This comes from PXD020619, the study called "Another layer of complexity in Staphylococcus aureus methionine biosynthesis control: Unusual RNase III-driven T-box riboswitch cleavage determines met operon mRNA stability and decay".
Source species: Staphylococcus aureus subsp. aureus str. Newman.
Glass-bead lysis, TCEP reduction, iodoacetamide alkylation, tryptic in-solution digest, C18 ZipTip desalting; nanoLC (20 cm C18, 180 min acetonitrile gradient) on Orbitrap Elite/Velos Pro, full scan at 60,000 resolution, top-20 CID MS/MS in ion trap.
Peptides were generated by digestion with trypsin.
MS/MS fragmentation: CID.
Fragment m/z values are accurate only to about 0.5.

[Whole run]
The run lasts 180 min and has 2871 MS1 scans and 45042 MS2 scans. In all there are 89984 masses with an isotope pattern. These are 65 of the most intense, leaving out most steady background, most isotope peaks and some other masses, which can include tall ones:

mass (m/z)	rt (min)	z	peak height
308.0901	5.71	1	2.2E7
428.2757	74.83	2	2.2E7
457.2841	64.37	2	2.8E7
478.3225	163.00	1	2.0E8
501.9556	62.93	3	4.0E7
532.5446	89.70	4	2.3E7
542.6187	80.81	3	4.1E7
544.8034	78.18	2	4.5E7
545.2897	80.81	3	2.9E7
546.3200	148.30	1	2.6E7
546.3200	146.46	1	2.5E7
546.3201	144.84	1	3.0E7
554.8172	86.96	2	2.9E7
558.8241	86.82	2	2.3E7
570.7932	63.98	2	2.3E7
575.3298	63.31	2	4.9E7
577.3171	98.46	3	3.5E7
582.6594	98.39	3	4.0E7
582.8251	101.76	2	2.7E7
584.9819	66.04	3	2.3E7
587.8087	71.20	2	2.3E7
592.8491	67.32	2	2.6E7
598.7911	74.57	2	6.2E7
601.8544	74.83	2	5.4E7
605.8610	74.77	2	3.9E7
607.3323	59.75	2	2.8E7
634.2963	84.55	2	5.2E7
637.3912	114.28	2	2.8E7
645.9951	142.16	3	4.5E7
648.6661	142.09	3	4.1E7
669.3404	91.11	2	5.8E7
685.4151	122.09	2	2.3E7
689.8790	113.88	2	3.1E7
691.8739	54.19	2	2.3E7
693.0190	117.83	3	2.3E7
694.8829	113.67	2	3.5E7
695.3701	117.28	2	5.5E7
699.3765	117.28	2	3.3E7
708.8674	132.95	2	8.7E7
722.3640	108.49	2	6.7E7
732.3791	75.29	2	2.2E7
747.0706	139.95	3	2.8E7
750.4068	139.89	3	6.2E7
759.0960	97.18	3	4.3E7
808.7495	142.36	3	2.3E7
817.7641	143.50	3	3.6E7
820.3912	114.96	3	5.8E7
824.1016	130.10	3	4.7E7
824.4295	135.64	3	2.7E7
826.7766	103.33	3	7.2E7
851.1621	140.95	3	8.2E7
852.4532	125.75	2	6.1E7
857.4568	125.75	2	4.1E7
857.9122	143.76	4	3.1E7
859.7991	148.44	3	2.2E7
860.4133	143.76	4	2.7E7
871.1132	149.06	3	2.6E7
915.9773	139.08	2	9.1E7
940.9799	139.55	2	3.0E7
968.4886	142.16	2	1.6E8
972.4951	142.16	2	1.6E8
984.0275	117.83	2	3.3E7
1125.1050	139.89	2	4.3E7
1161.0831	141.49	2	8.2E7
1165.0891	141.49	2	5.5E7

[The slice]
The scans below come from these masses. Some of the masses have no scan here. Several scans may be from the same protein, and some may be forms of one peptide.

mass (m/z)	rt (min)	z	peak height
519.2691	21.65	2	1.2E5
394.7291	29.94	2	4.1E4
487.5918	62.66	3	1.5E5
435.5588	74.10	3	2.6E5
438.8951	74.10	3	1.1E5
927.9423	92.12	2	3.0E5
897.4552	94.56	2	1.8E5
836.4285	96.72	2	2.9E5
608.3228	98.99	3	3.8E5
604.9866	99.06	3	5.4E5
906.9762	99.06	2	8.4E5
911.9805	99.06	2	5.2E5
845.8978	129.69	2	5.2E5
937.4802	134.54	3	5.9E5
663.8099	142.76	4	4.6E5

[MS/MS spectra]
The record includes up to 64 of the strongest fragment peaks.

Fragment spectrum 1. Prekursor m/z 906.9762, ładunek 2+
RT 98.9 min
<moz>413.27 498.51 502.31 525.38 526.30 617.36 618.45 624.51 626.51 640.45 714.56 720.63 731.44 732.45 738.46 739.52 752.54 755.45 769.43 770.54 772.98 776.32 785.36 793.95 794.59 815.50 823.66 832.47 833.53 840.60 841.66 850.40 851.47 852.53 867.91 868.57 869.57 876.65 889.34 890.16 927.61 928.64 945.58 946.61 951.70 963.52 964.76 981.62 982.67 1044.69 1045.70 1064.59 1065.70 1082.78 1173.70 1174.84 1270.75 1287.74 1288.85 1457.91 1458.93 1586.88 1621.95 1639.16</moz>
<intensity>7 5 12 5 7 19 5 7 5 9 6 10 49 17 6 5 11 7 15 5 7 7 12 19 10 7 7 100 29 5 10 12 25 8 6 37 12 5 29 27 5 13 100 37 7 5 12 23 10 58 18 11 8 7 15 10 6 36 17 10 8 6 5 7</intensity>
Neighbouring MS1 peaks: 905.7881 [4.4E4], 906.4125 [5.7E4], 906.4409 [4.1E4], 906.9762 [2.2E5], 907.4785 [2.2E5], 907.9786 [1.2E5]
Assigned peaks:
ion	m/z
y4	502.31
y5 +D	617.36
y6 +N	731.44
y7 +T	832.47
y8 +L	945.58
y9 +V	1044.69
y10 +E	1173.70
y11 +N	1287.74
y13 +GL	1457.91
y14 +E	1586.88
y14++	793.95
b4	413.27
b5 +L	526.30
b6 +N	640.45
b7 +E	769.43
b8 +V	868.57
b9 +L	981.62
b10 +T	1082.78
y7-NH3	815.50
y8-H2O	927.61
y11-NH3	1270.75
y13-H2O++	720.63
y15-H2O++	841.66
b7-NH3	752.54
b8-NH3	851.47
b9-H2O	963.52
b10-H2O	1064.59
b15-NH3	1621.95
a5	498.51
a8	840.60
y15++ or b8-H2O	850.40
y5 13C	618.45
y6 13C	732.45
b7 13C	770.54
y7 13C	833.53
b8-NH3 13C	852.53
b8 13C	869.57
y8 13C	946.61
b9 13C	982.67
y9 13C	1045.70
y10 13C	1174.84
y11 13C	1288.85
y13 13C	1458.93
Call: IIEGLNEVLTNDNNVR 0.99
From: Probable endonuclease 4 (nfo, A6QHA0)

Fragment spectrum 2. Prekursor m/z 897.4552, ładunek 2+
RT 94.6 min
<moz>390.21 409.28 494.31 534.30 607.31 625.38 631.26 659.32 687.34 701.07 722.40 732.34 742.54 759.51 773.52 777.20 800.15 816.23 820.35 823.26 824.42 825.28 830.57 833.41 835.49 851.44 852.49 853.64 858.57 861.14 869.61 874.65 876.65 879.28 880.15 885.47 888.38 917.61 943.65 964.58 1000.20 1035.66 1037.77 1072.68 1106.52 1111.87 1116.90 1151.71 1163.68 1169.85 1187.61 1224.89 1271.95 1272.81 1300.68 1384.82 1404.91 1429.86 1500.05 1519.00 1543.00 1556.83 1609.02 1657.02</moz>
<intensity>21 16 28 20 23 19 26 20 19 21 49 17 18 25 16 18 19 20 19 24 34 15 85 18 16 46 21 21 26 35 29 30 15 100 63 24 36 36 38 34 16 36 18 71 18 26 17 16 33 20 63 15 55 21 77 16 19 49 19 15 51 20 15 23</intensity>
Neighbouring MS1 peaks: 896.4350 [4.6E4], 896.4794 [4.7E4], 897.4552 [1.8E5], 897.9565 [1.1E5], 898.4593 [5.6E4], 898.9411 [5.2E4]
Assigned peaks:
ion	m/z
y3 +NEK	390.21
y6 +QQL	759.51
y7 +A	830.57
y8 +L	943.65
y9 +E	1072.68
y10 +D	1187.61
y11 +I	1300.68
y12 +E	1429.86
y13 +L	1543.00
y14 +N	1657.02
b4	494.31
b5 +I	607.31
b6 +D	722.40
b7 +E	851.44
b8 +L	964.58
b9 +A	1035.66
b10 +Q	1163.68
b12 +QL	1404.91
b13 +N	1519.00
b14++ +E	824.42
y6-NH3	742.54
b7-H2O	833.41
parent-H2O++	888.38
b7 13C	852.49
Call: HNLEIDELAQQLNEK 0.99
From: Uncharacterized protein (NWMN_0365, A0A0H3K6X7)

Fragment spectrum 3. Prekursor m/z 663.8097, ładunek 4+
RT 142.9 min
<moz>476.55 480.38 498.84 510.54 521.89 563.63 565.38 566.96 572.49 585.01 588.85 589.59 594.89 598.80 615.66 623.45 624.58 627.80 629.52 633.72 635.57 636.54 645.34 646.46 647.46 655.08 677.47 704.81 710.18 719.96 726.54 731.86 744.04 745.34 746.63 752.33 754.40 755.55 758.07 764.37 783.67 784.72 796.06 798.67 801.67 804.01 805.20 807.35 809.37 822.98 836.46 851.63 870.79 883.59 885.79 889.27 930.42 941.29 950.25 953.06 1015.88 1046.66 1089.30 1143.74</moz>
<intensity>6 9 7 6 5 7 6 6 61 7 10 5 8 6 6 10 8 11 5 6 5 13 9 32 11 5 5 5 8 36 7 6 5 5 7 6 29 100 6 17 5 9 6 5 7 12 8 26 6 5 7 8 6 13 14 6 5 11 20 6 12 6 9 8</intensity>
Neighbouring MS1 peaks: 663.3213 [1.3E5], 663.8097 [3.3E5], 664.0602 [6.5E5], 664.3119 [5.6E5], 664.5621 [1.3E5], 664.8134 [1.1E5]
Assigned peaks:
ion	m/z
y5	623.45
y6 +M	754.40
y7 +E	883.59
y8 +Y	1046.66
y9 +P	1143.74
y9++	572.49
b10++	588.85
b12++ +FD	719.96
b13++ +A	755.55
b15++ +PY	885.79
b16++ +E	950.25
b17++ +M	1015.88
b18++ +F	1089.30
b19+++ +L	764.37
b20+++ +E	807.35
b16-H2O++	941.29
Call: FKDAMHLADFFDAPYEMFLESK 0.99
From: Uncharacterized protein (NWMN_0365, A0A0H3K6X7)

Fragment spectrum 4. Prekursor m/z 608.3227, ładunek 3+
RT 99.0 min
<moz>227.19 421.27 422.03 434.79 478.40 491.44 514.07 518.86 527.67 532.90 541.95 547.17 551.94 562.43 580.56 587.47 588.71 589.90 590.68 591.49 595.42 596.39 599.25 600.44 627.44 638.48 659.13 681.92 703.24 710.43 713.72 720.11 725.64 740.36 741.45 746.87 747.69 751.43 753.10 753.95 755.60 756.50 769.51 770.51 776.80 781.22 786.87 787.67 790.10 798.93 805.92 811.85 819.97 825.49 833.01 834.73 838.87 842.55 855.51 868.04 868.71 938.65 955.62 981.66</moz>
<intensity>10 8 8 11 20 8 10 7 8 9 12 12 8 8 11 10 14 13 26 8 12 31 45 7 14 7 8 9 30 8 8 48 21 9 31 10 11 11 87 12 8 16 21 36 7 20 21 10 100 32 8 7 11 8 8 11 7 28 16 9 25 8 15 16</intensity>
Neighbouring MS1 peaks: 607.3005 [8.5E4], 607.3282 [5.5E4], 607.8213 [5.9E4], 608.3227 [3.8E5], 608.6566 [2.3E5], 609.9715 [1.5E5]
Against scan 1, the neutral mass is about 10.01 Da heavier. Shared peaks include that scan's b7, b8 and b9. Shifted by that mass, divided by the ion's charge: that scan's y5 to 627.44, y6 to 741.45, y7 to 842.55, y8 to 955.62, y14++ to 798.93.
Assigned peaks:
ion	m/z
y5	627.44
y6 +N	741.45
y7 +T	842.55
y7++	422.03
y8 +L	955.62
y8++	478.40
y14++	798.93
y15++ +I	855.51
b7	769.51
b8 +V	868.71
b8++	434.79
b9 +L	981.66
b9++	491.44
b10++ +T	541.95
b11++ +N	599.25
b13++ +DN	713.72
b14++ +N	770.51
b15++ +V	819.97
y7-NH3	825.49
y8-NH3	938.65
y9-H2O++	518.86
y14-H2O++	790.10
b10-H2O++	532.90
Call: IIEGLNEVLTNDNNVR[+10.0083] 0.90
From: Probable endonuclease 4 (nfo, A6QHA0)

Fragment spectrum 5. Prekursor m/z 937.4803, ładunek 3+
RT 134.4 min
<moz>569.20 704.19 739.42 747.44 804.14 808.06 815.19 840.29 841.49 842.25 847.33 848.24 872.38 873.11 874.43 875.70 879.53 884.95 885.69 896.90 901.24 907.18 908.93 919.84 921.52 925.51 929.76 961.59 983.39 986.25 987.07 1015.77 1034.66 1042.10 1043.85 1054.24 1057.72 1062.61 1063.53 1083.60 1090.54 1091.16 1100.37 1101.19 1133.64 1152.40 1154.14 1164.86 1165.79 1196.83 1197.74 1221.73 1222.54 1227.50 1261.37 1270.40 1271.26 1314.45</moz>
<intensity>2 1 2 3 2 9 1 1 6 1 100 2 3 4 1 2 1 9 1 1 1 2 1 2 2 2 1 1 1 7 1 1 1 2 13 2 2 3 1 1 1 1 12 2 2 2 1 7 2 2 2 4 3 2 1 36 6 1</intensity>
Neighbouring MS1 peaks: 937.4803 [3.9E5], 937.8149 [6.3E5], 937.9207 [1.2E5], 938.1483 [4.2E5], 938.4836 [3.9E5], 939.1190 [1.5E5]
Assigned peaks:
ion	m/z
y6	747.44
y9 +ESV	1062.61
y14++	808.06
y15++ +E	872.38
y17++ +LN	986.25
y18++ +D	1043.85
y19++ +L	1100.37
y20++ +E	1164.86
y21++ +N	1221.73
y22++ +P	1270.40
y22+++	847.33
y23+++ +L	884.95
y9 13C	1063.53
Call: TGLPNELDLNEPERVAESVELMNLK 0.99
From: Lipoyl synthase (lipA, A6QFD6)

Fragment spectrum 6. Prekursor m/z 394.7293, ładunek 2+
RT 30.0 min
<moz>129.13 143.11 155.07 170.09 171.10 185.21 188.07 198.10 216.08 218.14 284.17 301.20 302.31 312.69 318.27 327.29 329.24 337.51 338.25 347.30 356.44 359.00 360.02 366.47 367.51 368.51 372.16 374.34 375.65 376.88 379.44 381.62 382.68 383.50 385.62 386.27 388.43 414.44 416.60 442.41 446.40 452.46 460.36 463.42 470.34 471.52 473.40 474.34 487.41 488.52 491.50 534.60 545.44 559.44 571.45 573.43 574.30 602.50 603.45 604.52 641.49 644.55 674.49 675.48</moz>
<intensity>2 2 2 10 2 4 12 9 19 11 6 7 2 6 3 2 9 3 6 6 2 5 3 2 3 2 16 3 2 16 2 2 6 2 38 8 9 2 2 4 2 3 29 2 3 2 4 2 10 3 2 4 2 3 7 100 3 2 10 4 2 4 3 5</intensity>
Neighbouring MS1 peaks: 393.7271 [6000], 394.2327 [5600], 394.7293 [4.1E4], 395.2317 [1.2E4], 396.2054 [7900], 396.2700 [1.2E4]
Assigned peaks:
ion	m/z
y2 +AK	218.14
y4 +EI	460.36
y5 +I	573.43
y6 +A	644.55
b3 +SGA	216.08
b4 +I	329.24
b6 +EI	571.45
y1-H2O	129.13
y4-H2O	442.41
b3-H2O	198.10
a3	188.07
parent-H2O++	385.62
y5 13C	574.30
Call: SGAIEIAK 0.50; else anything else 0.50
From: Mobilization protein C (mobC, K0JC79), if the peptide is right

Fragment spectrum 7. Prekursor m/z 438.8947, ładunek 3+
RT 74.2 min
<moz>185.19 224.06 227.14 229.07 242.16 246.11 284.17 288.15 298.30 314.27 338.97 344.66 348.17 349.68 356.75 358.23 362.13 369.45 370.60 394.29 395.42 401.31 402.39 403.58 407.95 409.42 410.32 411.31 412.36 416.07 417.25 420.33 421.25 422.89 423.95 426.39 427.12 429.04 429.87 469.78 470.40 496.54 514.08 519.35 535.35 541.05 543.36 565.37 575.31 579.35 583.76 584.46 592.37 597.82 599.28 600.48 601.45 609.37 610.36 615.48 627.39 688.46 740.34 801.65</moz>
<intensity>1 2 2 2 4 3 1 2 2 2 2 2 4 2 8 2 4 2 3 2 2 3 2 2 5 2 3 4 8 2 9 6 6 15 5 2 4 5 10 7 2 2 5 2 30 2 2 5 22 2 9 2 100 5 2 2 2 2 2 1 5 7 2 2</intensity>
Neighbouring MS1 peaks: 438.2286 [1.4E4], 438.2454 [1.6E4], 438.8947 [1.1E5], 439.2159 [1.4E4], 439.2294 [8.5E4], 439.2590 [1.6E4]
Assigned peaks:
ion	m/z
y3 +NLR[+10.0083]	412.36
y4 +Y	575.31
y5 +L	688.46
y6++ +I	401.31
y7++ +H	469.78
y8++ +M	535.35
y9++ +N	592.37
b2 +MN	246.11
b5 +MHI	627.39
b5++	314.27
b6 +L	740.34
y3-H2O	394.29
y9-NH3++ or y9-H2O++	583.76
Call: MNMHILYNLR[+10.0083] 0.99
From: Uncharacterized protein (NWMN_0365, A0A0H3K6X7)

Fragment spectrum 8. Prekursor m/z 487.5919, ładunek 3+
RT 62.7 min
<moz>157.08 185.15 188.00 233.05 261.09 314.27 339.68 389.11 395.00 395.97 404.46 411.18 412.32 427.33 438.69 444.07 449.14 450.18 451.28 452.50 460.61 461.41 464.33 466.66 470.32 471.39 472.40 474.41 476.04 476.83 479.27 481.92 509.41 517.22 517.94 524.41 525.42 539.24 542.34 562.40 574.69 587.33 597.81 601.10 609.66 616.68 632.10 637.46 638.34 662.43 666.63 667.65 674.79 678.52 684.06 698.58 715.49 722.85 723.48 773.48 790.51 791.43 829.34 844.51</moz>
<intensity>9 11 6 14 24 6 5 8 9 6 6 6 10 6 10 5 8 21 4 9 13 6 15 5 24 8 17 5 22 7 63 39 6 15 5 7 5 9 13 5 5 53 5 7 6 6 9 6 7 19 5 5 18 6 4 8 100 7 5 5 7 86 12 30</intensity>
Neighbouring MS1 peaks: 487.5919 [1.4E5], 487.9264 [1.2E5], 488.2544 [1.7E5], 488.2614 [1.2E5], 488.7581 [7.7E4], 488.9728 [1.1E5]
Assigned peaks: none made
Call: no peptide assigned

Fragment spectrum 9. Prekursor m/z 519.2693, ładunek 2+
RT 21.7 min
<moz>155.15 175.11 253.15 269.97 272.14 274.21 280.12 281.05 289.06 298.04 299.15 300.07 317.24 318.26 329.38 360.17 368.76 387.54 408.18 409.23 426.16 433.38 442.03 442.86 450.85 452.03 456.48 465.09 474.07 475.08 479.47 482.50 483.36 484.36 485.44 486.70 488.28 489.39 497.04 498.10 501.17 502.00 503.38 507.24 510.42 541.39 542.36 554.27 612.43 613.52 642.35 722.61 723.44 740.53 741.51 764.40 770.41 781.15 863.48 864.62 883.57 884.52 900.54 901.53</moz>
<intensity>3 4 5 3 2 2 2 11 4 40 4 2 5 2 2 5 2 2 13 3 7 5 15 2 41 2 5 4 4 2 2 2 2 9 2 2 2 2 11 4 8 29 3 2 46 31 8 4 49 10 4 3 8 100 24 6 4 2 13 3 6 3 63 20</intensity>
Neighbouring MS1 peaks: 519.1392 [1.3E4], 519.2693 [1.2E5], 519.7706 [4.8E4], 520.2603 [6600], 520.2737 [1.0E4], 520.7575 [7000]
Assigned peaks:
ion	m/z
y1 +R	175.11
y2 +V	274.21
y4 +PL	484.36
y5 +G	541.39
y6 +A	612.43
y7 +Q	740.53
y8 +C[+57.0215]	900.54
y8++	450.85
b2 +HC[+57.0215]	298.04
b3 +Q	426.16
b5 +AG	554.27
b7 +PL	764.40
b8 +V	863.48
y7-NH3	723.44
y8-NH3	883.57
b2-H2O	280.12
b3-H2O	408.18
parent-H2O++	510.42
y4 13C	485.44
y5 13C	542.36
y6 13C	613.52
y7 13C	741.51
b8 13C	864.62
y8-NH3 13C	884.52
y8 13C	901.53
Call: HC[+57.0215]QAGPLVR 0.99
From: Lipoyl synthase (lipA, A6QFD6)

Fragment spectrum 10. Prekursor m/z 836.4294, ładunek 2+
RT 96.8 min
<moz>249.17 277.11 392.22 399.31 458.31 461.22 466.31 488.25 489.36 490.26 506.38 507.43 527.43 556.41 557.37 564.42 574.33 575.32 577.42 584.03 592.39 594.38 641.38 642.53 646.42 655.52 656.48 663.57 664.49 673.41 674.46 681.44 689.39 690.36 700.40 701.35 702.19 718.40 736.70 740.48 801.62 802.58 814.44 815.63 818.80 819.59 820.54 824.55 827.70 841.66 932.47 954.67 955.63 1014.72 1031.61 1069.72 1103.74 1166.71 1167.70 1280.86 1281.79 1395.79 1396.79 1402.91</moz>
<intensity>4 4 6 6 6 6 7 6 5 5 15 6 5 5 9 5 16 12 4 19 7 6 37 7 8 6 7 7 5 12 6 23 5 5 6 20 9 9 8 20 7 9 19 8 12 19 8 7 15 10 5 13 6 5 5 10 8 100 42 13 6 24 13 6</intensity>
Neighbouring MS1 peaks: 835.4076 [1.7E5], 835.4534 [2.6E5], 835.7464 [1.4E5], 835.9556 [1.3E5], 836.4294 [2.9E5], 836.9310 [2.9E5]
Assigned peaks:
ion	m/z
y3 +LMK[+8.0142]	399.31
y4 +Q	527.43
y5 +N	641.38
y6 +V	740.48
y7 +T	841.66
y8 +I	954.67
y9 +D	1069.72
y10 +P	1166.71
y10++	584.03
y11 +N	1280.86
y12 +D	1395.79
b2 +YI	277.11
b3 +D	392.22
b4 +N	506.38
b6 +PD	718.40
b8 +IT	932.47
b9 +V	1031.61
y7-NH3	824.55
b4-H2O	488.25
b6-H2O	700.40
b6-NH3	701.35
b7-NH3	814.44
b9-NH3	1014.72
a2	249.17
parent-H2O++	827.70
b4 13C	507.43
y5 13C	642.53
b6-NH3 13C	702.19
b7-NH3 13C	815.63
y8 13C	955.63
y10 13C	1167.70
y11 13C	1281.79
y12 13C	1396.79
Call: YIDNPDITVNQLMK[+8.0142] 0.99
From: DNA topoisomerase 4 subunit A (parC, P0C1U9)

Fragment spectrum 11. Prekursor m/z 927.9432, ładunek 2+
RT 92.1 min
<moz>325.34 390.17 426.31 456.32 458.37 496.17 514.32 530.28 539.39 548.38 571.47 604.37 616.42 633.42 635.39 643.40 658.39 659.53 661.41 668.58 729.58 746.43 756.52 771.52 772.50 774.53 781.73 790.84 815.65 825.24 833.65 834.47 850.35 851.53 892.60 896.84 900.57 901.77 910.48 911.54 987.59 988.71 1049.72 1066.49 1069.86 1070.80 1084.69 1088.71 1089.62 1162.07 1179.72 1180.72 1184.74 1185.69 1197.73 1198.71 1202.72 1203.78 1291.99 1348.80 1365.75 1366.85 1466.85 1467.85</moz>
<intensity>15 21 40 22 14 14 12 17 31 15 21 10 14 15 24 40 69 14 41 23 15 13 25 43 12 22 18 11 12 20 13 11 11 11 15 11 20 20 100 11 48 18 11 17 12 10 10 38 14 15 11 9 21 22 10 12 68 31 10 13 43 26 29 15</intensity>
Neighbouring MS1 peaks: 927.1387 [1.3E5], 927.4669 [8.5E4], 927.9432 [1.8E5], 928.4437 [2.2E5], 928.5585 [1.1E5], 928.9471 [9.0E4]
Assigned peaks:
ion	m/z
y4	456.32
y5 +D	571.47
y6 +S	658.39
y7 +L	771.52
y8 +E	900.57
y9 +S	987.59
y10 +T	1088.71
y11 +N	1202.72
y12 +Y	1365.75
y13 +T	1466.85
b10	1084.69
b11 +L	1197.73
y11-NH3	1185.69
b6-H2O	635.39
b10-H2O	1066.49
b11-H2O	1179.72
y6 13C	659.53
y7 13C	772.50
y9 13C	988.71
y10 13C	1089.62
b11-H2O 13C	1180.72
y11 13C	1203.78
y12 13C	1366.85
y13 13C	1467.85
Call: GMSLTYNTSELSDTGLR[+10.0083] 0.99
From: DNA topoisomerase 4 subunit A (parC, P0C1U9)

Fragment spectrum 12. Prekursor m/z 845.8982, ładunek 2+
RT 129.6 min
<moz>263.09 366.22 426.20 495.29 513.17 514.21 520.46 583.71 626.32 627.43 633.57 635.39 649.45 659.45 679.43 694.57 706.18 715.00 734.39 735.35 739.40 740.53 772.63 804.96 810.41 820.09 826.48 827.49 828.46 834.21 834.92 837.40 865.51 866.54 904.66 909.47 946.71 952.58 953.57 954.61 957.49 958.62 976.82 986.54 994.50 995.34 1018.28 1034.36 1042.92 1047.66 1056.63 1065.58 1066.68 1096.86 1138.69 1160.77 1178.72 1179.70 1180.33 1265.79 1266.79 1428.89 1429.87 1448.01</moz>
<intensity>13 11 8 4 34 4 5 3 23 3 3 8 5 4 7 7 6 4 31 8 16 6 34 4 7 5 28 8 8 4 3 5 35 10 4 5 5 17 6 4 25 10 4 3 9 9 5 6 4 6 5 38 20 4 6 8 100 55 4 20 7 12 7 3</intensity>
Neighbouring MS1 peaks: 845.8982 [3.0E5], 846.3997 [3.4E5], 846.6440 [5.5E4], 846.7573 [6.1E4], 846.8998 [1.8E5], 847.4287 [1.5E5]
Assigned peaks:
ion	m/z
y2 +DE	263.09
y3 +Y	426.20
y4 +S	513.17
y5 +I	626.32
y6 +L	739.40
y7 +S	826.48
y8 +M	957.49
y9 +V	1056.63
b4	520.46
b5 +D	635.39
b6 +V	734.39
b7 +M	865.51
b8 +S	952.58
b9 +L	1065.58
b10 +I	1178.72
b11 +S	1265.79
b12 +Y	1428.89
b13++ +D	772.63
y4-H2O	495.29
b9-H2O	1047.66
b10-H2O	1160.77
y4 13C	514.21
y5 13C	627.43
b6 13C	735.35
y6 13C	740.53
y7 13C	827.49
b7 13C	866.54
b8 13C	953.57
y8 13C	958.62
b9 13C	1066.68
b10 13C	1179.70
b11 13C	1266.79
b12 13C	1429.87
Call: IKDYDVMSLISYDE 0.99
From: Adenine phosphoribosyltransferase (apt, A6QHH7)

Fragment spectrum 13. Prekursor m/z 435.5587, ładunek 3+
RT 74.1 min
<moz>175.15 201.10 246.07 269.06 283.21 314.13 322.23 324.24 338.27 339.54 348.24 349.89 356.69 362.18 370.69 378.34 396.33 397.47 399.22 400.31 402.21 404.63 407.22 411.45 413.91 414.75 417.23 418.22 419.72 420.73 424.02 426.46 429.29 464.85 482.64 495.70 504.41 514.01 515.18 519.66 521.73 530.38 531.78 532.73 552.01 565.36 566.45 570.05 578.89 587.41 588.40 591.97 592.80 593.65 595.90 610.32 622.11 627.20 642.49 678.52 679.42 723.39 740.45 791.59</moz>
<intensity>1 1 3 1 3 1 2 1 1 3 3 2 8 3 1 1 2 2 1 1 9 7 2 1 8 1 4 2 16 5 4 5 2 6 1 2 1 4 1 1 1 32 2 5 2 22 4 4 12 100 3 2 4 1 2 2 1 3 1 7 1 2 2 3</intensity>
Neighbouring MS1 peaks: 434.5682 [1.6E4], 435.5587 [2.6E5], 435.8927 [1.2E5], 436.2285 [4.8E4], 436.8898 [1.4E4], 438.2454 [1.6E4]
Against scan 7, this peptide measures about 10.01 Da lighter. Recurring here: scan 7's b2 and b5. Shifted by that mass, divided by the ion's charge: scan 7's y3 to 402.21, y4 to 565.36, y5 to 678.52, y7++ to 464.85, y8++ to 530.38.
Assigned peaks:
ion	m/z
y3 +NLR	402.21
y4 +Y	565.36
y4++	283.21
y5 +L	678.52
y6 +I	791.59
y7++ +H	464.85
y8++ +M	530.38
y9++ +N	587.41
b2 +MN	246.07
b5 +MHI	627.20
y9-NH3++	578.89
y4 13C	566.45
y5 13C	679.42
Call: MNMHILYNLR 0.99
From: Uncharacterized protein (NWMN_0365, A0A0H3K6X7)

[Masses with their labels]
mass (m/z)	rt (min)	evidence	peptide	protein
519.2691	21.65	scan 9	HC[+57.0215]QAGPLVR	lipA
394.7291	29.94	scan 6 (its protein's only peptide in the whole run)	SGAIEIAK (only a guess)	mobC, if the peptide is right (rests on one peptide)
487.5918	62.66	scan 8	unlabelled	-
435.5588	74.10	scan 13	MNMHILYNLR	Uncharacterized protein (A0A0H3K6X7)
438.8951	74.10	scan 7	MNMHILYNLR[+10.0083]	Uncharacterized protein (A0A0H3K6X7)
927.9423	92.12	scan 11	GMSLTYNTSELSDTGLR[+10.0083]	parC
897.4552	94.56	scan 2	HNLEIDELAQQLNEK	Uncharacterized protein (A0A0H3K6X7)
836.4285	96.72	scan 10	YIDNPDITVNQLMK[+8.0142]	parC
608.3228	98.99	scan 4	IIEGLNEVLTNDNNVR[+10.0083]	nfo
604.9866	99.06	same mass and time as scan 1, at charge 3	IIEGLNEVLTNDNNVR	nfo
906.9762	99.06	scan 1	IIEGLNEVLTNDNNVR	nfo
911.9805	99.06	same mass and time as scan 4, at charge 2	IIEGLNEVLTNDNNVR[+10.0083]	nfo
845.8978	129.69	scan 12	IKDYDVMSLISYDE	apt
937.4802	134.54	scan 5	TGLPNELDLNEPERVAESVELMNLK	lipA
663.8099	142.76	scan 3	FKDAMHLADFFDAPYEMFLESK	Uncharacterized protein (A0A0H3K6X7)

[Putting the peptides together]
- Scans 2, 3, 7 and 13: 3 peptides of Uncharacterized protein (NWMN_0365, A0A0H3K6X7). These scans cover residues 1-10, 13-27 and 49-70 of its 87 residues.
- Scans 5 and 9: 2 peptides of Lipoyl synthase (lipA, A6QFD6). These scans cover residues 79-103 and 271-279 of its 305 residues.
- Scans 10 and 11: 2 peptides of DNA topoisomerase 4 subunit A (parC, P0C1U9). These scans cover residues 194-207 and 661-677 of its 800 residues.